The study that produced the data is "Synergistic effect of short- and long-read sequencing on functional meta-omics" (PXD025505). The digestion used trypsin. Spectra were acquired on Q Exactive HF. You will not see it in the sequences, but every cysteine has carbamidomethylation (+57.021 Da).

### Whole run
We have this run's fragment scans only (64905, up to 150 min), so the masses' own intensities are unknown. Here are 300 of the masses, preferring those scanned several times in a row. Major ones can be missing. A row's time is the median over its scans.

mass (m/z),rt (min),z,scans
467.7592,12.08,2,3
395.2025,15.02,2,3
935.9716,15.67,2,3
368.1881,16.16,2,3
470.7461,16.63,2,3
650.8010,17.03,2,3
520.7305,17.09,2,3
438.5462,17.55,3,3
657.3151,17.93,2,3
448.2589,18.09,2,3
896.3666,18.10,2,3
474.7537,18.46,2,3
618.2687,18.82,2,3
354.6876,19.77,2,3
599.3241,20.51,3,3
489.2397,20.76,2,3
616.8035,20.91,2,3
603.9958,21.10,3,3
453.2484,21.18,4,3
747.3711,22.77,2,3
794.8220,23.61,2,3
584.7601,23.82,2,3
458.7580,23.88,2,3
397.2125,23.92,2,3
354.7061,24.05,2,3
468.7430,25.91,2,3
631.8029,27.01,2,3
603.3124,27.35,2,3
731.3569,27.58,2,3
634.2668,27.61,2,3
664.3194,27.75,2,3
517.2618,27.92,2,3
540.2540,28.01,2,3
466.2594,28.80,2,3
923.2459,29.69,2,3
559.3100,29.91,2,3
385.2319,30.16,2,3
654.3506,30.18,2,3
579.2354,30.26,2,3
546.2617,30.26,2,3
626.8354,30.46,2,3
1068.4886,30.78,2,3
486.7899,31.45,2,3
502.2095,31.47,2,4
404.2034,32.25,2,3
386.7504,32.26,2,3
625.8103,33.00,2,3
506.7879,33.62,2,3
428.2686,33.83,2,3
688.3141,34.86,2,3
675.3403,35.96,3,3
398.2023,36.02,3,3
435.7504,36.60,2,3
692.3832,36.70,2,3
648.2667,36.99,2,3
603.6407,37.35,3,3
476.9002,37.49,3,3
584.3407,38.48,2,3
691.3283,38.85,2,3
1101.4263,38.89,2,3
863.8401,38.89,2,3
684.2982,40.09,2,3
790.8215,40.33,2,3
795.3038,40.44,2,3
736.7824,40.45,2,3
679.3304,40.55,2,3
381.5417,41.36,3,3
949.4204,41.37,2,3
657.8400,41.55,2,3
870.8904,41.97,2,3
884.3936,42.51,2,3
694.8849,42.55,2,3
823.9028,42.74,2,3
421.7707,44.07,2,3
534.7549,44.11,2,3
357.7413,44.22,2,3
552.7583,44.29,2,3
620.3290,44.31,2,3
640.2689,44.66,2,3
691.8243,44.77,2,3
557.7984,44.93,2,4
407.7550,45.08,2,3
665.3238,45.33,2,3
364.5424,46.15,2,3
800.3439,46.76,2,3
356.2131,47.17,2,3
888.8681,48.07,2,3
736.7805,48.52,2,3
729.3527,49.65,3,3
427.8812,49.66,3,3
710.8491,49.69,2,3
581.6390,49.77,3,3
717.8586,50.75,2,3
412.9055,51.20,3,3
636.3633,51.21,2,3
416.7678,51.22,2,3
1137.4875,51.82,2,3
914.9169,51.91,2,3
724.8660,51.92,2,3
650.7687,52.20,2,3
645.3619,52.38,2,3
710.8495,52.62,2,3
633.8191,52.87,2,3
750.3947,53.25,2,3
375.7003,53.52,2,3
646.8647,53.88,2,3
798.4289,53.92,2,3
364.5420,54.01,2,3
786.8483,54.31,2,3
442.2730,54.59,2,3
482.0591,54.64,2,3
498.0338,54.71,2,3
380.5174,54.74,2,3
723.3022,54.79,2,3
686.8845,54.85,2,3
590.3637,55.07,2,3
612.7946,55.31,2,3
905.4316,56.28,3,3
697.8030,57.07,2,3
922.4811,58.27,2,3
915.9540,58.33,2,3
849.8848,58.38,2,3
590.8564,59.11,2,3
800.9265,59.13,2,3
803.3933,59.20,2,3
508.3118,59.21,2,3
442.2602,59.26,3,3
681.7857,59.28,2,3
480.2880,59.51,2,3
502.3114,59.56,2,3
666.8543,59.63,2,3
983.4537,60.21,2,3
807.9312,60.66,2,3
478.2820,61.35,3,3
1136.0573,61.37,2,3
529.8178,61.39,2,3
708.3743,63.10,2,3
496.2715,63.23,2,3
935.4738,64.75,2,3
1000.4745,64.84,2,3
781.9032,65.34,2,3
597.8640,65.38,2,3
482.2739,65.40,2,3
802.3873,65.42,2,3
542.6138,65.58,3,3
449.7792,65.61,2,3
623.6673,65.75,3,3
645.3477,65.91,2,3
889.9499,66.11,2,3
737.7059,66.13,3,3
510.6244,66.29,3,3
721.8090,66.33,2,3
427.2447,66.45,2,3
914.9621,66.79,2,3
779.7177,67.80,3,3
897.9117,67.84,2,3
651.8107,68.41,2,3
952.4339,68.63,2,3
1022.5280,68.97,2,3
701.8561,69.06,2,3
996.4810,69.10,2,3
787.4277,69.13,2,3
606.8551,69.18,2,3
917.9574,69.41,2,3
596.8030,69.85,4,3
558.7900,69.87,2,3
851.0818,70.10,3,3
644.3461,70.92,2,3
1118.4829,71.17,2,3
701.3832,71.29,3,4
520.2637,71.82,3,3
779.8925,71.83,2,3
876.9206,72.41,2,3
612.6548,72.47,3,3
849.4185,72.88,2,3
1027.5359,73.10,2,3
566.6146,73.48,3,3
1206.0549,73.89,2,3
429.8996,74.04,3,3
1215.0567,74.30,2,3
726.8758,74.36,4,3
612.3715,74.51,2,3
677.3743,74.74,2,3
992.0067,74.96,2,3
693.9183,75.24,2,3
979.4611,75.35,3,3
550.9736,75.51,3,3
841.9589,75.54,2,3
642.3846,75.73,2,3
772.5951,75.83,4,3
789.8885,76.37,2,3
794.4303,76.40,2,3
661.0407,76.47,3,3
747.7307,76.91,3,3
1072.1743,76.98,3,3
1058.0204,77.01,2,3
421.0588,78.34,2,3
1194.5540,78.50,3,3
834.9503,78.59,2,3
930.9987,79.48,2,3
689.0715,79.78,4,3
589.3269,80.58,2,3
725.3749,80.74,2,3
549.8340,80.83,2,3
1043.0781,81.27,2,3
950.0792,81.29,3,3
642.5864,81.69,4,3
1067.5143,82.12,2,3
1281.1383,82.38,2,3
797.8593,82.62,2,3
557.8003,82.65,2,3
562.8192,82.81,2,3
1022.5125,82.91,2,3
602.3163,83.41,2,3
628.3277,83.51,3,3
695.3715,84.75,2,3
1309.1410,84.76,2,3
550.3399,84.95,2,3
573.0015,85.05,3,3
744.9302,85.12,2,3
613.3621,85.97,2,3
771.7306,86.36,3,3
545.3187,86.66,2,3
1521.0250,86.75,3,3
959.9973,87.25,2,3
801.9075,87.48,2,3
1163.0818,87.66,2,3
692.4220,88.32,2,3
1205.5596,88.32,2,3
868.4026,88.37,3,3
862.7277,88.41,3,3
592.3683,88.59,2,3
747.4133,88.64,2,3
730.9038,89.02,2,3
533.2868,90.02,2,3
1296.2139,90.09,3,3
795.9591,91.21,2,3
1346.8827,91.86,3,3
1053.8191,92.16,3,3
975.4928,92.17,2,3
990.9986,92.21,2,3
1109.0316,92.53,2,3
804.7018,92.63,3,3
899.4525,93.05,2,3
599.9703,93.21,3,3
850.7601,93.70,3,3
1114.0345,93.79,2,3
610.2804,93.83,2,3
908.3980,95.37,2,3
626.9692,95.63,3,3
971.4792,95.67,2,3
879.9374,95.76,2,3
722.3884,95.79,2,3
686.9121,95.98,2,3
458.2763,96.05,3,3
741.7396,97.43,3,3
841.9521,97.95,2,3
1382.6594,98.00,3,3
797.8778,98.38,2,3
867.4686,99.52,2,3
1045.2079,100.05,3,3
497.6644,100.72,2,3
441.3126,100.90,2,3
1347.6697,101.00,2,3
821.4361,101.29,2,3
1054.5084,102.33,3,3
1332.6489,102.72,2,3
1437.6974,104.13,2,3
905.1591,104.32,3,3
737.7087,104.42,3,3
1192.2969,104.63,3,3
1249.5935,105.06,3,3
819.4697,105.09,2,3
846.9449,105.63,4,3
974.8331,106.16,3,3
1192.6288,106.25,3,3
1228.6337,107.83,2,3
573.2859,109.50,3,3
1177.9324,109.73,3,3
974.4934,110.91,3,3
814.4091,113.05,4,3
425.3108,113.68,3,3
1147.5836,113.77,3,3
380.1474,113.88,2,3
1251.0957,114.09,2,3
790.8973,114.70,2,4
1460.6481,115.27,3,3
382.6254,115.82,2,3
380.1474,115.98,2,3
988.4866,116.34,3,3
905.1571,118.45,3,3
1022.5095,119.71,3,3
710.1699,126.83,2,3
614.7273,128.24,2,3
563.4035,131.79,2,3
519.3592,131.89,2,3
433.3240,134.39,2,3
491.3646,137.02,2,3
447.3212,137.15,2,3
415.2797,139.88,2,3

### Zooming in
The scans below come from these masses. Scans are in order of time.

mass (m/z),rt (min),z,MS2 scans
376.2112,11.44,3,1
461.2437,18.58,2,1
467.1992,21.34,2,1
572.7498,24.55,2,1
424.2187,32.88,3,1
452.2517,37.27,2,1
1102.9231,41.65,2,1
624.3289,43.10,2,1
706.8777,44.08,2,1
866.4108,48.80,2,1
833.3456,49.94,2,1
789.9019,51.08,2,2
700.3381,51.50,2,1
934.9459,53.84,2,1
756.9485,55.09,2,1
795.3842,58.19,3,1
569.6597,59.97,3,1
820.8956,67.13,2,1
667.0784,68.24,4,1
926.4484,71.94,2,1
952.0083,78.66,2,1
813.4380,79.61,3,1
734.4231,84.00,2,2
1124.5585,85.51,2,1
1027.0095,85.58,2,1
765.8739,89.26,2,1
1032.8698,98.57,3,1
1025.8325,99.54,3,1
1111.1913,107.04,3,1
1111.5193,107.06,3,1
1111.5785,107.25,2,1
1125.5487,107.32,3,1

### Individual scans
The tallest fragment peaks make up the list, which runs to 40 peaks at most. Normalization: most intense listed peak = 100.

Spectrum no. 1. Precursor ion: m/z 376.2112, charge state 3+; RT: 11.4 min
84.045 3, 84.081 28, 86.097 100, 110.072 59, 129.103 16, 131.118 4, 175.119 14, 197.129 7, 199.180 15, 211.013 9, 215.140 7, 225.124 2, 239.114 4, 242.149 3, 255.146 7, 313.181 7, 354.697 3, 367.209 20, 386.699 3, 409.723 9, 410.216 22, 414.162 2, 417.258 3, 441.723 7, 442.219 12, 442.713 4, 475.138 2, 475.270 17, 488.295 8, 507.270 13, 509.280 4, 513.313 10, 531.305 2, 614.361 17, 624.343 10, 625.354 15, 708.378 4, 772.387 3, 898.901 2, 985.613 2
What each peak is: 84.05 = imm Q-NH3, 84.08 = imm K-NH3, 86.10 = imm L/I, 110.07 = imm H, 175.12 = y(1), 199.18 = a(2), 242.15 = internal LQ, 313.18 = y(5)²⁺, 354.70 = y(6)-CH4SO²⁺, 386.70 = y(6)²⁺, 417.26 = y(3), 442.22 = y(7)-NH3²⁺, 475.27 = y(8)-CH4SO²⁺, 488.30 = y(4), 507.27 = y(8)²⁺, 625.35 = y(5), 772.39 = y(6)
Best candidate: ILQM(ox)HANKR (high)

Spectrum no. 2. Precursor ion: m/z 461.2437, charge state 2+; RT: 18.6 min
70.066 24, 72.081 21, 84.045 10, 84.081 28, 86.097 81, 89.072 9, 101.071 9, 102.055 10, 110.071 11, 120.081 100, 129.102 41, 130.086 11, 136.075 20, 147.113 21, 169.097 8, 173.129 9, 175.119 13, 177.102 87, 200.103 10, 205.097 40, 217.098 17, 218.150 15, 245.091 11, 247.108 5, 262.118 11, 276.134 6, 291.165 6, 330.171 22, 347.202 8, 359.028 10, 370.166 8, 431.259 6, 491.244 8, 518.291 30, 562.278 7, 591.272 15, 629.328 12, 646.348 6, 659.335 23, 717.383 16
What each peak is: 72.08 = imm V, 84.05 = imm Q-NH3, 84.08 = imm K-NH3, 101.07 = imm Q, 120.08 = imm F, 129.10 = y(1)-H2O, 130.09 = y(1)-NH3, 147.11 = y(1), 177.10 = a(2), 200.10 = internal AQ, 205.10 = b(2), 218.15 = y(2), 276.13 = b(3), 431.26 = y(5), 518.29 = y(6), 629.33 = y(7)-NH3, 646.35 = y(7), 717.38 = y(8)
Best candidate: GFAQSGGVAK (high)

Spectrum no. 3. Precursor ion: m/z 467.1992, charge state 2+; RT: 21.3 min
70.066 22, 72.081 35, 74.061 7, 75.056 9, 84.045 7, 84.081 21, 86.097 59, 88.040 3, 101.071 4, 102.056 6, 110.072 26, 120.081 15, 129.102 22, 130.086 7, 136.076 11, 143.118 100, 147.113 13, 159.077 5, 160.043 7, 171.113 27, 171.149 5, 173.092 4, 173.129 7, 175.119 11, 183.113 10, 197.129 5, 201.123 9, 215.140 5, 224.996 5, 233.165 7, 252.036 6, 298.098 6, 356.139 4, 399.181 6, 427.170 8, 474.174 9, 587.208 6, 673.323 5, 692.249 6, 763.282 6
What each peak is: 86.10 = imm L/I, 110.07 = imm H, 143.12 = a(2), 159.08 = y(2)-H2O, 171.11 = b(2), 298.10 = internal HC, 356.14 = internal SMH, 474.17 = y(4), 587.21 = y(5)-H2O, 692.25 = y(6), 763.28 = y(7)
Best candidate: GIASMHCSA (low)

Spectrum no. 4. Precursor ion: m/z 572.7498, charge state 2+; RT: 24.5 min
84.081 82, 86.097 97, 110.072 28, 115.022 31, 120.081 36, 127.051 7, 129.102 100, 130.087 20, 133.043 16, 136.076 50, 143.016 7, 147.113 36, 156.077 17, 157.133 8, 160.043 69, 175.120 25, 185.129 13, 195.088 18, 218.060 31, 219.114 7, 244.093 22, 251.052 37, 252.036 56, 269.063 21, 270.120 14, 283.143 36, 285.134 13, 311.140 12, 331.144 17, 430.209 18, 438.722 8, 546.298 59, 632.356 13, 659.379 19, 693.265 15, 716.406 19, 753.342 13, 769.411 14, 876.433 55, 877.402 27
What each peak is: no ion series assigned
Best candidate: unassigned

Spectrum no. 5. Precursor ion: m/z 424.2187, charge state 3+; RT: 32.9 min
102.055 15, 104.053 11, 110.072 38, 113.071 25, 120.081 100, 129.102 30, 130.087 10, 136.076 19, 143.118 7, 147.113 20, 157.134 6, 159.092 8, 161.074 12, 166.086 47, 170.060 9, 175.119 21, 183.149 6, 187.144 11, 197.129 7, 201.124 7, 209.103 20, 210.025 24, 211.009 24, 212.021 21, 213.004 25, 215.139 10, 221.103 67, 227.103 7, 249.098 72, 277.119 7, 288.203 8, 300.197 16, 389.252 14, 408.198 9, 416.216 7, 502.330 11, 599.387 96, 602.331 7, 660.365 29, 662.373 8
What each peak is: 102.06 = imm E, 110.07 = imm H, 120.08 = imm F, 166.09 = y(1), 209.10 = b(2), 277.12 = y(2)-H2O, 408.20 = b(4)
Best candidate: HAAQKPETLEF (fairly high)

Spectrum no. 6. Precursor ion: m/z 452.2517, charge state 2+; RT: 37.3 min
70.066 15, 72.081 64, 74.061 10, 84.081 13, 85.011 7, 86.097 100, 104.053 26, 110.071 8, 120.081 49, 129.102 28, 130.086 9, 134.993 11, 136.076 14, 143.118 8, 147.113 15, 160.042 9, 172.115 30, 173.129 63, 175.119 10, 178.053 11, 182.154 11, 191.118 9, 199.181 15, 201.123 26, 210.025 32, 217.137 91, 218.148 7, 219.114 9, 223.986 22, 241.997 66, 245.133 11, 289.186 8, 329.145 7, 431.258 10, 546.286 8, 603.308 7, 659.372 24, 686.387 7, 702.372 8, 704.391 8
What each peak is: 84.08 = imm K-NH3, 86.10 = imm L/I, 104.05 = imm M, 129.10 = y(1)-H2O, 130.09 = y(1)-NH3, 147.11 = y(1), 201.12 = y(2)-NH3, 217.14 = a(2), 218.15 = y(2), 245.13 = b(2), 289.19 = y(3), 329.15 = internal DAAA, 431.26 = y(5), 546.29 = y(6), 659.37 = y(7)
Best candidate: MILDAAAAK (high)

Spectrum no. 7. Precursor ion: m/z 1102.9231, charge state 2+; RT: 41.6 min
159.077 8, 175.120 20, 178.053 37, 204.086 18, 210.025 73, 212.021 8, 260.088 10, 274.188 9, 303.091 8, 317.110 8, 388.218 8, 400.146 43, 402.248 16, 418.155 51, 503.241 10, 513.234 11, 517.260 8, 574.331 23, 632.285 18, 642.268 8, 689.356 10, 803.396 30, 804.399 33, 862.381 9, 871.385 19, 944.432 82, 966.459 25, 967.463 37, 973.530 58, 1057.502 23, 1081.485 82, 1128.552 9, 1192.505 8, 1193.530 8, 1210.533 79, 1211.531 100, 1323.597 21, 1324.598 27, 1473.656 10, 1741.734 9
What each peak is: no ion series assigned
Best candidate: none found

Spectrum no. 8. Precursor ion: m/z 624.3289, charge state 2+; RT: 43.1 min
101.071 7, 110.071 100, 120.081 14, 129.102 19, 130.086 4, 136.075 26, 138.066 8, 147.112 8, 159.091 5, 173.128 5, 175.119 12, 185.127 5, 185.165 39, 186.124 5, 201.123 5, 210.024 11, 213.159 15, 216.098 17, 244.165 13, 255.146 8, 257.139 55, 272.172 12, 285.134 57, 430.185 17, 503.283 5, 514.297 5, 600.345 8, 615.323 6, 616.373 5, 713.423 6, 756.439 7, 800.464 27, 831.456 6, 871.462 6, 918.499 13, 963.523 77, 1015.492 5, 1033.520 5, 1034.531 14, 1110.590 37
What each peak is: 101.07 = imm Q, 110.07 = imm H, 120.08 = imm F, 136.08 = imm Y, 173.13 = internal SL-CO, 175.12 = y(1), 201.12 = internal SL, 255.15 = y(2)-NH3, 257.14 = a(2), 272.17 = y(2), 285.13 = b(2), 430.19 = b(3)-H2O, 600.35 = y(5), 615.32 = parent-H2O²⁺, 713.42 = y(6), 800.46 = y(7), 963.52 = y(8), 1110.59 = y(9)
Best candidate: HFYSLTQVPR (high)

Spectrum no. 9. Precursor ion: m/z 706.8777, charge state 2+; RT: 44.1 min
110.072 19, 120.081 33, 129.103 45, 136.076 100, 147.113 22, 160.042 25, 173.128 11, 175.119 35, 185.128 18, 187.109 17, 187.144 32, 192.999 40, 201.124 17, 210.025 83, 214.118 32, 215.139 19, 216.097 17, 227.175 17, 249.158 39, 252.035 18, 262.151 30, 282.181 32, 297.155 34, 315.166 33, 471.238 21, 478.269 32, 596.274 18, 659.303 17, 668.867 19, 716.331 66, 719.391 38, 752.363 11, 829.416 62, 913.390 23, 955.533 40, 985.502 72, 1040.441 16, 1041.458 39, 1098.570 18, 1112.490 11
What each peak is: 175.12 = y(1), 214.12 = b(2), 262.15 = y(2), 297.16 = b(3)-H2O, 315.17 = b(3), 659.30 = y(6), 716.33 = y(7), 829.42 = y(8), 985.50 = y(10)
Best candidate: VNTIGVIGPNADSR (high)

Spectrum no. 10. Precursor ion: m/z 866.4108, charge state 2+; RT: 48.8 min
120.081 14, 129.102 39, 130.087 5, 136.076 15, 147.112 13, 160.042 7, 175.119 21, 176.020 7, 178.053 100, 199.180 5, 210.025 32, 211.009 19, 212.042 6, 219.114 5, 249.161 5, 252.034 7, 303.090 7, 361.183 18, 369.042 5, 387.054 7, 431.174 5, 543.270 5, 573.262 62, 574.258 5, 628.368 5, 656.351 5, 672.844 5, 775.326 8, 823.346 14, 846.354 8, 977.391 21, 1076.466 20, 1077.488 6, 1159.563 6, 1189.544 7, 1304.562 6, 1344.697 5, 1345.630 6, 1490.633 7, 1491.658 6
What each peak is: 175.12 = y(1), 361.18 = y(3), 543.27 = b(5), 573.26 = y(5), 656.35 = b(6), 775.33 = y(7), 846.35 = y(8), 977.39 = y(9), 1076.47 = y(10), 1159.56 = b(11), 1189.54 = y(11), 1304.56 = y(12), 1490.63 = y(14)
Best candidate: KIDADIVMASDPDADR (high)

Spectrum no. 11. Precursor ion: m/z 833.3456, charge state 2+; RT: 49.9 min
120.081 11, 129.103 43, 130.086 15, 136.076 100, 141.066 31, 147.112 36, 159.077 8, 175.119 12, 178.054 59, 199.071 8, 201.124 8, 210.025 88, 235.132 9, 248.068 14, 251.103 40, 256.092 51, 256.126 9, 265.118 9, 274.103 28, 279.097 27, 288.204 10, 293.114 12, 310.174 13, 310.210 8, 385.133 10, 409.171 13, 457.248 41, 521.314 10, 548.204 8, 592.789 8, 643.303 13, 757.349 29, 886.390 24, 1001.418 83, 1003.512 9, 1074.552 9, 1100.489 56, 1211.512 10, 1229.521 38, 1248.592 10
What each peak is: 120.08 = imm F, 129.10 = y(1)-H2O, 130.09 = y(1)-NH3, 136.08 = imm Y, 141.07 = b(2)-H2O, 147.11 = y(1), 159.08 = b(2), 251.10 = internal DY-CO, 256.09 = b(3)-H2O, 265.12 = internal YE-CO, 274.10 = b(3), 279.10 = internal DY, 293.11 = internal YE, 310.17 = y(2), 457.25 = y(3), 548.20 = b(5)-H2O, 643.30 = y(5), 757.35 = y(6), 886.39 = y(7), 1001.42 = y(8), 1100.49 = y(9), 1211.51 = y(10)-H2O, 1229.52 = y(10)
Best candidate: GTDYEVDENGEFYK (fairly high)

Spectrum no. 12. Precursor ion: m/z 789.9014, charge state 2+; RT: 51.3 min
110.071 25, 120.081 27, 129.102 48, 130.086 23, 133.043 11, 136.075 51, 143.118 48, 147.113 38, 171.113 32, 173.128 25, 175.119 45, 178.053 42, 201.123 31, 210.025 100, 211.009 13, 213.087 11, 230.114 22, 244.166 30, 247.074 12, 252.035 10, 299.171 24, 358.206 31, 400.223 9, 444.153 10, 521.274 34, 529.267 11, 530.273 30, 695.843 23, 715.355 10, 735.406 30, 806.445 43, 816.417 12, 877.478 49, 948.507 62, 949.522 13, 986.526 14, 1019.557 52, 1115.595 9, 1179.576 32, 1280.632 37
What each peak is: 129.10 = y(1)-H2O, 130.09 = y(1)-NH3, 133.04 = imm C(cam), 136.08 = imm Y, 143.12 = a(2), 147.11 = y(1), 171.11 = b(2), 230.11 = internal QT, 244.17 = y(2), 299.17 = b(3), 358.21 = y(4), 400.22 = b(4), 521.27 = y(5), 695.84 = y(14)-H2O²⁺, 735.41 = y(7), 806.45 = y(8), 877.48 = y(9), 948.51 = y(10), 1019.56 = y(11), 1179.58 = y(12), 1280.63 = y(13)
Best candidate: GIQTCAAAATLYGGPK (high)

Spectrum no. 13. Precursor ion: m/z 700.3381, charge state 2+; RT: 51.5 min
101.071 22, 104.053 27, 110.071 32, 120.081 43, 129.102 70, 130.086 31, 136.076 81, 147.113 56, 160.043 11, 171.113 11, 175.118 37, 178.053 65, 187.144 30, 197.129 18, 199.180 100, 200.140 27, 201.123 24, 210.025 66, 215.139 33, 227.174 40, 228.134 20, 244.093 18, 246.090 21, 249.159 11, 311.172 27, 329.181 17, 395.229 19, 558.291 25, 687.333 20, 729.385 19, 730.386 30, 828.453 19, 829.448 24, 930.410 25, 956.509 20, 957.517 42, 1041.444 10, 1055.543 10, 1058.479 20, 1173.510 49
What each peak is: 101.07 = imm Q, 120.08 = imm F, 129.10 = y(1)-H2O, 130.09 = y(1)-NH3, 136.08 = imm Y, 147.11 = y(1), 199.18 = a(2), 227.17 = b(2), 244.09 = internal DQ, 395.23 = y(3), 558.29 = y(4), 687.33 = y(5), 930.41 = y(7), 1041.44 = y(8)-NH3, 1058.48 = y(8), 1173.51 = y(9)
Best candidate: LLDQNEEYTFK (high)

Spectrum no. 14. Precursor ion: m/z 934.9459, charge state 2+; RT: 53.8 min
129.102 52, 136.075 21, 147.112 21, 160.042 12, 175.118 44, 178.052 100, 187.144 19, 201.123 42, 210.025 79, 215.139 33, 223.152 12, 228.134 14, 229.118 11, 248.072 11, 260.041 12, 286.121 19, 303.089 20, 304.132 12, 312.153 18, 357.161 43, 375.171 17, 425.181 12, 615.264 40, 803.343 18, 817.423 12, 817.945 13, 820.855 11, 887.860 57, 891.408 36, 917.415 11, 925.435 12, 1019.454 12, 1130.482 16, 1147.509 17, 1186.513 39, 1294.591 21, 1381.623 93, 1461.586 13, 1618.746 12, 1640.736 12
What each peak is: 175.12 = y(1), 286.12 = b(3)-H2O, 304.13 = b(3), 357.16 = b(4)-H2O, 375.17 = b(4), 891.41 = y(8), 1294.59 = y(11), 1381.62 = y(12)
Best candidate: AMTAISFQQNCGSANLR (high)

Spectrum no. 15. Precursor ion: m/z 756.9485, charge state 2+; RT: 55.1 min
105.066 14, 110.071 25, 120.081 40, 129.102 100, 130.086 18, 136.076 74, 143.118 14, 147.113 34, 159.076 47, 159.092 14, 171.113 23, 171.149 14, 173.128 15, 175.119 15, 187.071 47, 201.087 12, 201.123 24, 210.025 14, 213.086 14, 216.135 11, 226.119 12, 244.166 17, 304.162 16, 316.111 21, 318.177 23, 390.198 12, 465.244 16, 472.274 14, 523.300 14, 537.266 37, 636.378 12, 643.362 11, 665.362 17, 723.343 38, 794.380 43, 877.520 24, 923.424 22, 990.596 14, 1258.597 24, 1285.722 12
What each peak is: 110.07 = imm H, 120.08 = imm F, 129.10 = y(1)-H2O, 130.09 = y(1)-NH3, 147.11 = y(1), 318.18 = y(3), 465.24 = y(4), 523.30 = b(5), 636.38 = b(6), 643.36 = y(12)²⁺, 665.36 = y(6), 877.52 = y(8), 990.60 = y(9), 1285.72 = y(12)
Best candidate: KVTGHILVSLFGNK (high)

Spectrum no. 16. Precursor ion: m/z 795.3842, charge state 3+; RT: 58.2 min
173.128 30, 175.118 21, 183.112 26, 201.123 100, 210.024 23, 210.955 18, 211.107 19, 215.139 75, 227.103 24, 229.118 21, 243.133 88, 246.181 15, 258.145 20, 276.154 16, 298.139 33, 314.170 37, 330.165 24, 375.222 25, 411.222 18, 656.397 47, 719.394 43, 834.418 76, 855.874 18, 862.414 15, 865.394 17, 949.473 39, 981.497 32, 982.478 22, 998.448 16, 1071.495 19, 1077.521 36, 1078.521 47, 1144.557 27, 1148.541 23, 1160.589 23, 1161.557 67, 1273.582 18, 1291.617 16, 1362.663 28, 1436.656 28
What each peak is: 201.12 = a(2), 211.11 = b(2)-H2O, 229.12 = b(2), 246.18 = y(2), 298.14 = b(3)-H2O, 314.17 = internal EAL, 411.22 = internal LPEA, 656.40 = y(6), 855.87 = b(16)-H2O²⁺, 1078.52 = y(20)²⁺, 1160.59 = y(11), 1291.62 = y(12)
Best candidate: EVSTSLHMAHMGCSSLPEALVK (low)

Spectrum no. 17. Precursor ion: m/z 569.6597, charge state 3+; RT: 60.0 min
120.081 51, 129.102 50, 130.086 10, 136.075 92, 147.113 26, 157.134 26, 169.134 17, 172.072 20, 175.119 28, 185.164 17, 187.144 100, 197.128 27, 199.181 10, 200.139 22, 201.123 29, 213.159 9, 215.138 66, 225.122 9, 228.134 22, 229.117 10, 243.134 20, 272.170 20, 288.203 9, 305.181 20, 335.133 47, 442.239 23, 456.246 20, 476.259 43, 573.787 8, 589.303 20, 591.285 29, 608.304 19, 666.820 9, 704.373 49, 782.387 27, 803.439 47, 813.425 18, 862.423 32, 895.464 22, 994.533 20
What each peak is: 175.12 = y(1), 187.14 = a(2), 197.13 = b(2)-H2O, 215.14 = b(2), 228.13 = internal AGV, 272.17 = y(2), 782.39 = y(7), 803.44 = y(16)²⁺, 895.46 = y(8), 994.53 = y(9)
Best candidate: TLGTIAGVVITASHNPR (fairly high)

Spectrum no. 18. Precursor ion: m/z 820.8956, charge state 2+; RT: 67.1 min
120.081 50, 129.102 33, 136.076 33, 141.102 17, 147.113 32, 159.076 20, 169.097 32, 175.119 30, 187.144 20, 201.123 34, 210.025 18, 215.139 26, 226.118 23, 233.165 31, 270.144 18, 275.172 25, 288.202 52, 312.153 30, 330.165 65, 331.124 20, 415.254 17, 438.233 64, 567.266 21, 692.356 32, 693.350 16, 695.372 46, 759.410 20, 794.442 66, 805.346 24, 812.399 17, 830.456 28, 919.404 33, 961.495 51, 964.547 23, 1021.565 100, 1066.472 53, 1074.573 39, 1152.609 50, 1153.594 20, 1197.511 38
What each peak is: 129.10 = y(1)-H2O, 136.08 = imm Y, 147.11 = y(1), 159.08 = b(2), 201.12 = y(2)-NH3, 275.17 = y(3), 331.12 = internal SDQ, 438.23 = y(4), 695.37 = y(7), 794.44 = y(8), 964.55 = y(10), 1021.57 = y(11), 1152.61 = y(12)
Best candidate: GTSDQMGGIVSAVYGAK (fairly high)

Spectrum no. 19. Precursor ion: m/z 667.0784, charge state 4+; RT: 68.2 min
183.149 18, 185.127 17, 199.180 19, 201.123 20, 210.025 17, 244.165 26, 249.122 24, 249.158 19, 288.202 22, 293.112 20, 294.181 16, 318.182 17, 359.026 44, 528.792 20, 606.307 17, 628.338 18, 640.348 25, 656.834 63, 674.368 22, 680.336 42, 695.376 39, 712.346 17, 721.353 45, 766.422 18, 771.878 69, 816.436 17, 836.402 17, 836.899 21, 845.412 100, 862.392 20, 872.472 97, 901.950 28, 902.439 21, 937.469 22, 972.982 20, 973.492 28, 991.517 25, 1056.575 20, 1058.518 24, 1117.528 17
What each peak is: 185.13 = internal IA, 249.12 = internal FT, 293.11 = internal YE, 606.31 = y(10)²⁺, 640.35 = y(5), 656.83 = y(11)²⁺, 712.35 = y(12)-H2O²⁺, 721.35 = y(12)²⁺, 771.88 = y(13)²⁺, 836.40 = y(14)-H2O²⁺, 836.90 = y(14)-NH3²⁺, 845.41 = y(14)²⁺, 862.39 = b(8), 901.95 = y(15)²⁺, 937.47 = y(16)²⁺, 972.98 = y(17)²⁺, 973.49 = y(17)²⁺ 13C
Best candidate: EGYEQIAAIFTETADQEKEHAKR isolated at M+1 (fairly high)

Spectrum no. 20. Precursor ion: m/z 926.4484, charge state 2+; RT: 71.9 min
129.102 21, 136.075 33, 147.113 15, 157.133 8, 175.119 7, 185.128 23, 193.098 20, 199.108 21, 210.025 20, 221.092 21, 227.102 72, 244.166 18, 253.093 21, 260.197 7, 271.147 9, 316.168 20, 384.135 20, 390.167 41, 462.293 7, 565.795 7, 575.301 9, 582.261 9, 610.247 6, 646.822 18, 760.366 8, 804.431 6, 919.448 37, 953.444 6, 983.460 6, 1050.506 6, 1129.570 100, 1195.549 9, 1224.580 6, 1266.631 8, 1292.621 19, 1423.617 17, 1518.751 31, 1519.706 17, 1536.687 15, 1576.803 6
What each peak is: 129.10 = y(1)-H2O, 147.11 = y(1), 157.13 = a(2), 185.13 = b(2), 260.20 = y(2), 316.17 = b(3), 462.29 = y(4), 804.43 = y(7), 1050.51 = y(9), 1423.62 = y(12), 1519.71 = y(13)-NH3, 1536.69 = y(13)
Best candidate: ALMLDEEMDENVTTIK (fairly high)

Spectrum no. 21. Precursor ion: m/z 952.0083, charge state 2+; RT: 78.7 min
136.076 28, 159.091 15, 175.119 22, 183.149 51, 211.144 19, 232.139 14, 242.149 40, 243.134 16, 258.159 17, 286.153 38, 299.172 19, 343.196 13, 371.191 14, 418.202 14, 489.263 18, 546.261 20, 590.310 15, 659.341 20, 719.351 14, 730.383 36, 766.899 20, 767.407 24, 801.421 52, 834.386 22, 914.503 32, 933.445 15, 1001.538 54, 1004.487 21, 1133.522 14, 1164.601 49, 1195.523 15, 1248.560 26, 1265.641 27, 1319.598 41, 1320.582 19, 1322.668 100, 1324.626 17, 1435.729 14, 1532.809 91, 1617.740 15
What each peak is: 136.08 = imm Y, 175.12 = y(1), 183.15 = internal PI-CO, 211.14 = internal PI, 242.15 = b(3), 243.13 = internal LE, 286.15 = y(2)-H2O, 343.20 = a(4), 371.19 = b(4), 418.20 = y(3), 546.26 = y(4), 659.34 = y(5), 730.38 = y(6), 766.90 = y(14)²⁺, 767.41 = y(14)²⁺ 13C, 801.42 = y(7), 914.50 = y(8), 1001.54 = y(9), 1164.60 = y(10), 1265.64 = y(11), 1322.67 = y(12), 1435.73 = y(13), 1532.81 = y(14)
Best candidate: AGLEPIGTYSLAALQNER (fairly high)

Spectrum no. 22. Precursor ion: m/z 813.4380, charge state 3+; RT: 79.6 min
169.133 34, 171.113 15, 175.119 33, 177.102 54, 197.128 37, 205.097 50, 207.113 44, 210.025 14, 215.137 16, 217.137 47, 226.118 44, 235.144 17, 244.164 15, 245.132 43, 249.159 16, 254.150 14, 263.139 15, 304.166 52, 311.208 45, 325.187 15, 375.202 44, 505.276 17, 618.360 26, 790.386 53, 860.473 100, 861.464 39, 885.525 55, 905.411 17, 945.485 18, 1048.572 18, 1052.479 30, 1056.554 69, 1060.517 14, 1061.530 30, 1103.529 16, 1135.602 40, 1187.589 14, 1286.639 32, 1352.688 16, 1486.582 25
What each peak is: 177.10 = a(2), 205.10 = b(2), 304.17 = b(3), 375.20 = b(4), 505.28 = y(4), 618.36 = y(5), 885.53 = y(8), 1048.57 = y(9), 1060.52 = b(10), 1135.60 = y(10)
Best candidate: GFVAVKPNCSIQSYAPVLTAWK isolated at M+2 (fairly high)

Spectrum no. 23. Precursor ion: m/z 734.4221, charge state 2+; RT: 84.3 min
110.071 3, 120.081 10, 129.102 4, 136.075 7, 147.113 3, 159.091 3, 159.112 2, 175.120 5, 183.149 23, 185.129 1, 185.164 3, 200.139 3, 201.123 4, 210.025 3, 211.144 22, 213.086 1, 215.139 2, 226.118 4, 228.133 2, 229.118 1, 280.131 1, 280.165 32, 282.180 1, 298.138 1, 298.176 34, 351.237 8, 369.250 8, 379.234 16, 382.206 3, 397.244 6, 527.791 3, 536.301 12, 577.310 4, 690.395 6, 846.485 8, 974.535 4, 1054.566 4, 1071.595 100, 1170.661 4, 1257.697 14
What each peak is: 175.12 = y(1), 183.15 = a(2), 201.12 = internal LS, 211.14 = b(2), 226.12 = internal PQ, 280.17 = b(3)-H2O, 298.18 = b(3), 369.25 = a(4), 379.23 = b(4)-H2O, 382.21 = internal VPQG, 397.24 = b(4), 527.79 = y(10)-NH3²⁺, 536.30 = y(10)²⁺, 577.31 = y(5), 690.40 = y(6), 846.49 = y(8), 974.54 = y(9), 1054.57 = y(10)-NH3, 1071.60 = y(10), 1170.66 = y(11), 1257.70 = y(12)
Best candidate: PLSVPQGVIGLMTR (high)

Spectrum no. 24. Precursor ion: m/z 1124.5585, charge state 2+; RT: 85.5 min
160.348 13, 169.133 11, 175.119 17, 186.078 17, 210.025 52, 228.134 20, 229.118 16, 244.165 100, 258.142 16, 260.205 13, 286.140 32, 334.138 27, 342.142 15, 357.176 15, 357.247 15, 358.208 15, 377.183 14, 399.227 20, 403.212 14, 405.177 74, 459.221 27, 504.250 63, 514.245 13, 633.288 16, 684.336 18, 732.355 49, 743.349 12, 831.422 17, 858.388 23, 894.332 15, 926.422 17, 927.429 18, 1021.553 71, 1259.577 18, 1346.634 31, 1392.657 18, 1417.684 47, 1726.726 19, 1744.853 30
What each peak is: 229.12 = internal EV, 244.17 = y(2), 258.14 = internal VAS, 286.14 = internal GEV, 334.14 = internal FGE, 357.25 = y(3), 377.18 = a(4), 405.18 = b(4), 504.25 = b(5), 732.36 = b(7), 831.42 = b(8), 1346.63 = y(12), 1417.68 = y(13), 1744.85 = y(16)
Best candidate: AFGEVVEVASSAESTYTYIPK (fairly high)

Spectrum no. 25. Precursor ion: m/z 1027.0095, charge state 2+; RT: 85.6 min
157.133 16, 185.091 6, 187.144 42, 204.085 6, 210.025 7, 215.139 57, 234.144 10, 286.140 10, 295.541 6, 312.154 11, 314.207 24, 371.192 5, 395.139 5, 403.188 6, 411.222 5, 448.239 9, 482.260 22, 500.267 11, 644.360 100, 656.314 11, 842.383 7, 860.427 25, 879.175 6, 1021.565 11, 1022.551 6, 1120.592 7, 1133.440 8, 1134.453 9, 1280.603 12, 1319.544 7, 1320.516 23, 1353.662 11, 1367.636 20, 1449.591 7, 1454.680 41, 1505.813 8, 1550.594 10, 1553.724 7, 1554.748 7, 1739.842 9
What each peak is: 187.14 = a(2), 215.14 = b(2), 234.14 = y(2), 286.14 = internal VAD, 312.15 = internal PVD, 314.21 = b(3), 395.14 = internal SCF, 411.22 = internal PVDV, 448.24 = y(4), 482.26 = b(5)-H2O, 500.27 = b(5), 644.36 = y(6), 860.43 = y(8), 1120.59 = y(10), 1280.60 = b(12), 1367.64 = y(12), 1454.68 = y(13), 1553.72 = y(14), 1739.84 = y(16)
Best candidate: TLVADVSSCFLSEPVDVSK (high)

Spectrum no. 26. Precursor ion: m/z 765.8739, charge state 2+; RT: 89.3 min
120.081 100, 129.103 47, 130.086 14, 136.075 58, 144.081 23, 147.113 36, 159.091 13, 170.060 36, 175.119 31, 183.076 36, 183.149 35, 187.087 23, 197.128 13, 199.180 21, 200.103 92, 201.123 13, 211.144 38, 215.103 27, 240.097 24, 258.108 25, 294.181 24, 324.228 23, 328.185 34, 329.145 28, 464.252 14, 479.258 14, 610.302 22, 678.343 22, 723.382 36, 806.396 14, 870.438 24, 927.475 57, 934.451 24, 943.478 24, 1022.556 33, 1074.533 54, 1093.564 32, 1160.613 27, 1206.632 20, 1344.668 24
What each peak is: 120.08 = imm F, 129.10 = y(1)-H2O, 130.09 = y(1)-NH3, 147.11 = y(1), 183.08 = b(2)-NH3, 200.10 = b(2), 240.10 = internal QE-H2O, 258.11 = internal QE, 294.18 = y(2), 329.15 = b(3), 479.26 = y(4), 610.30 = y(5), 723.38 = y(6), 870.44 = y(7), 927.48 = y(8), 1074.53 = y(9)
Best candidate: AQEQFGFLMNAFK (high)

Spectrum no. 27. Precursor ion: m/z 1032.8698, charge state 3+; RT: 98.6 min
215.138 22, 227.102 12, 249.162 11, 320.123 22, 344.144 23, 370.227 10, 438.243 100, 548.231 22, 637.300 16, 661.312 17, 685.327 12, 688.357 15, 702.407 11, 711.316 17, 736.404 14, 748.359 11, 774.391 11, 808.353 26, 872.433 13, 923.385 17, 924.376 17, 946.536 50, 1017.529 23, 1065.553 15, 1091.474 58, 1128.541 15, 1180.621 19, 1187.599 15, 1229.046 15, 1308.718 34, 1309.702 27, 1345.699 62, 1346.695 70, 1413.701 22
What each peak is: 320.12 = internal DFG, 344.14 = b(3), 438.24 = y(4), 548.23 = b(5), 661.31 = b(6), 736.40 = y(8), 946.54 = y(10), 1180.62 = y(12), 1308.72 = y(14)
Best candidate: DIDFGIYPYTTSSNVIGAYAPIGAGIPGHK isolated at M+2 (low); else DIDFGIYPYTTSSN(deam)VIGAYAPIGAGIPGHK isolated at M+1 (very low)

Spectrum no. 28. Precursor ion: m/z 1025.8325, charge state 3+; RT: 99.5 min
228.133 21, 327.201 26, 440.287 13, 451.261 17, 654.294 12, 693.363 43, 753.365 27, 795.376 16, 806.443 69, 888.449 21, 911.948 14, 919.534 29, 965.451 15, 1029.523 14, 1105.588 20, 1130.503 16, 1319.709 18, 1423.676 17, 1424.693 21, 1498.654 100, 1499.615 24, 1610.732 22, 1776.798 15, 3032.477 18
What each peak is: 451.26 = y(3), 693.36 = y(6), 806.44 = y(7), 888.45 = y(15)²⁺, 919.53 = y(8), 1105.59 = y(9)
Best candidate: LMANTALNQNNNYASSDFWLINGAYLR isolated at M+1 (low)

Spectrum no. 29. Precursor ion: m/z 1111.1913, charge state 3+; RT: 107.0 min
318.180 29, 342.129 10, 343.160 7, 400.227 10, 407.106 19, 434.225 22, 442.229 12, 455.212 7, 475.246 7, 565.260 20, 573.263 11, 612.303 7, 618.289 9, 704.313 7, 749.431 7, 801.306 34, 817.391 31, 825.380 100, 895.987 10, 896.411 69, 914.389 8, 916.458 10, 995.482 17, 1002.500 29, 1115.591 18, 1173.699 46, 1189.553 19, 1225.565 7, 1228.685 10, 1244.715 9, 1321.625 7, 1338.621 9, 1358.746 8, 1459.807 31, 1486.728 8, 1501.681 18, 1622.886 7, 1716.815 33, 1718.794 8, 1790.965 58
What each peak is: 342.13 = internal PDE, 343.16 = b(4), 434.23 = y(4), 442.23 = b(5), 455.21 = internal PDEL, 565.26 = y(5), 573.26 = b(6), 704.31 = b(7), 817.39 = b(8), 825.38 = y(7), 896.41 = y(8), 916.46 = b(9), 995.48 = y(9), 1321.63 = y(12)-NH3, 1338.62 = y(12), 1501.68 = y(13)
Best candidate: AGDVVMMLVPDELCADIYNTQVAPYMTEGK isolated at M+1 (fairly high)

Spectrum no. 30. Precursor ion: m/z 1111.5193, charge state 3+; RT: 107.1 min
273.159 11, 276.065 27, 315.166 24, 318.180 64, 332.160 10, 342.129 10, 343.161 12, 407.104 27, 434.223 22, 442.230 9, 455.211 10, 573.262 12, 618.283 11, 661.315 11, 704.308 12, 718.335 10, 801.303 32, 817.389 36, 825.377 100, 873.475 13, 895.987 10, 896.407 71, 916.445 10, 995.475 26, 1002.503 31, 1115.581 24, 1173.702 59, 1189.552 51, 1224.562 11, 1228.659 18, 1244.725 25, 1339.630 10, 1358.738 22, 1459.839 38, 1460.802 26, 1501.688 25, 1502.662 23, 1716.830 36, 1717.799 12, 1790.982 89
What each peak is: 315.17 = y(3)-H2O, 332.16 = internal APY, 342.13 = internal PDE, 343.16 = b(4), 434.22 = y(4), 442.23 = b(5), 455.21 = internal PDEL, 573.26 = b(6), 661.32 = y(12)-NH3²⁺, 704.31 = b(7), 817.39 = b(8), 825.38 = y(7), 896.41 = y(8), 916.45 = b(9), 995.48 = y(9), 1224.56 = y(11), 1501.69 = y(13)
Best candidate: AGDVVMMLVPDELCADIYNTQVAPYMTEGK isolated at M+2 (low); else AGDVVMMLVPDELCADIYN(deam)TQVAPYMTEGK isolated at M+1 (very low)

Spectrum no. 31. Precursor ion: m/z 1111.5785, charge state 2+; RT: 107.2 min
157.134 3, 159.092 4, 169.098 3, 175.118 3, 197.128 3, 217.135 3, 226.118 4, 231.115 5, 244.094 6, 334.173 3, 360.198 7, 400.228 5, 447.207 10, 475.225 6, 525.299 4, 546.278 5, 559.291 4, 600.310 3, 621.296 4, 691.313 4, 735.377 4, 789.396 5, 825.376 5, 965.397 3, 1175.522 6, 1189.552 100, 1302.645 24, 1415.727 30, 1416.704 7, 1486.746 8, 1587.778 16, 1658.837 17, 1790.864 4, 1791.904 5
What each peak is: 175.12 = y(1), 231.12 = b(2), 334.17 = internal VFS, 360.20 = y(3), 447.21 = b(4)-H2O, 475.23 = y(4), 546.28 = b(5)-H2O, 600.31 = internal PFLQN, 735.38 = y(13)-NH3²⁺, 789.40 = b(8)-H2O, 1189.55 = y(10), 1302.65 = y(11), 1415.73 = y(12), 1486.75 = y(13), 1658.84 = y(15)
Best candidate: MVFSVATALIPFLQNDDANR (fairly high)

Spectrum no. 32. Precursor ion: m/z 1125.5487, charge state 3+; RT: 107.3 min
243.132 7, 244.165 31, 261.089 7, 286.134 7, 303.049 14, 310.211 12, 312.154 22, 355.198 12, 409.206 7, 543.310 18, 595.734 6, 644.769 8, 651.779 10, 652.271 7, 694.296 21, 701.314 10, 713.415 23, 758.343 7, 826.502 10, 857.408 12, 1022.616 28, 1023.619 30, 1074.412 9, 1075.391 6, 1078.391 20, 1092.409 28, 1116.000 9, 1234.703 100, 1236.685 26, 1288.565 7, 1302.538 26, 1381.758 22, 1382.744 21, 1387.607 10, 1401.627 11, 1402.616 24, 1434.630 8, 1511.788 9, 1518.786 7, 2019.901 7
What each peak is: 243.13 = internal LE, 244.17 = y(2), 310.21 = internal PIV, 312.15 = internal DPV, 355.20 = y(3)-H2O, 409.21 = internal PDPV, 543.31 = y(5), 713.42 = y(7), 826.50 = y(8), 1022.62 = y(10), 1023.62 = y(10) 13C, 1078.39 = b(10), 1234.70 = y(12), 1381.76 = y(13), 1387.61 = b(13)
Best candidate: TGDTLCDEDAPIVLESM(ox)EFPDPVIGIAVEPK isolated at M+1 (fairly high)

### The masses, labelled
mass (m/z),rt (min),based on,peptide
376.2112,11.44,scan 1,ILQM(ox)HANKR
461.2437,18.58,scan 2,GFAQSGGVAK
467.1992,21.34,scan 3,GIASMHCSA (uncertain)
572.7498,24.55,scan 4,no label
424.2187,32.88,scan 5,HAAQKPETLEF
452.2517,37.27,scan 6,MILDAAAAK
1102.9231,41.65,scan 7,no label
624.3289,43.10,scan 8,HFYSLTQVPR
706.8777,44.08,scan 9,VNTIGVIGPNADSR
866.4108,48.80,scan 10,KIDADIVMASDPDADR
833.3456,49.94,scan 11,GTDYEVDENGEFYK
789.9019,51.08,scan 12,GIQTCAAAATLYGGPK
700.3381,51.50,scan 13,LLDQNEEYTFK
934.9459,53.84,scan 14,AMTAISFQQNCGSANLR
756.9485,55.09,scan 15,KVTGHILVSLFGNK
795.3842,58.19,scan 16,EVSTSLHMAHMGCSSLPEALVK (uncertain)
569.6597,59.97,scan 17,TLGTIAGVVITASHNPR
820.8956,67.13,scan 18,GTSDQMGGIVSAVYGAK
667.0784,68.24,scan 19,EGYEQIAAIFTETADQEKEHAKR isolated at M+1
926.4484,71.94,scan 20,ALMLDEEMDENVTTIK
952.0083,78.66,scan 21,AGLEPIGTYSLAALQNER
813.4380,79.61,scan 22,GFVAVKPNCSIQSYAPVLTAWK isolated at M+2
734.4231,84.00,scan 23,PLSVPQGVIGLMTR
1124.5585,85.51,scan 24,AFGEVVEVASSAESTYTYIPK
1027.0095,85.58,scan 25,TLVADVSSCFLSEPVDVSK
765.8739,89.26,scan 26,AQEQFGFLMNAFK
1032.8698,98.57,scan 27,DIDFGIYPYTTSSNVIGAYAPIGAGIPGHK isolated at M+2 (uncertain)
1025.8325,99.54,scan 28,LMANTALNQNNNYASSDFWLINGAYLR isolated at M+1 (only a guess)
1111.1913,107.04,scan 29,AGDVVMMLVPDELCADIYNTQVAPYMTEGK isolated at M+1
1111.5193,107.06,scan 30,AGDVVMMLVPDELCADIYNTQVAPYMTEGK isolated at M+2 (uncertain)
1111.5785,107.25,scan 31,MVFSVATALIPFLQNDDANR
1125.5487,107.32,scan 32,TGDTLCDEDAPIVLESM(ox)EFPDPVIGIAVEPK isolated at M+1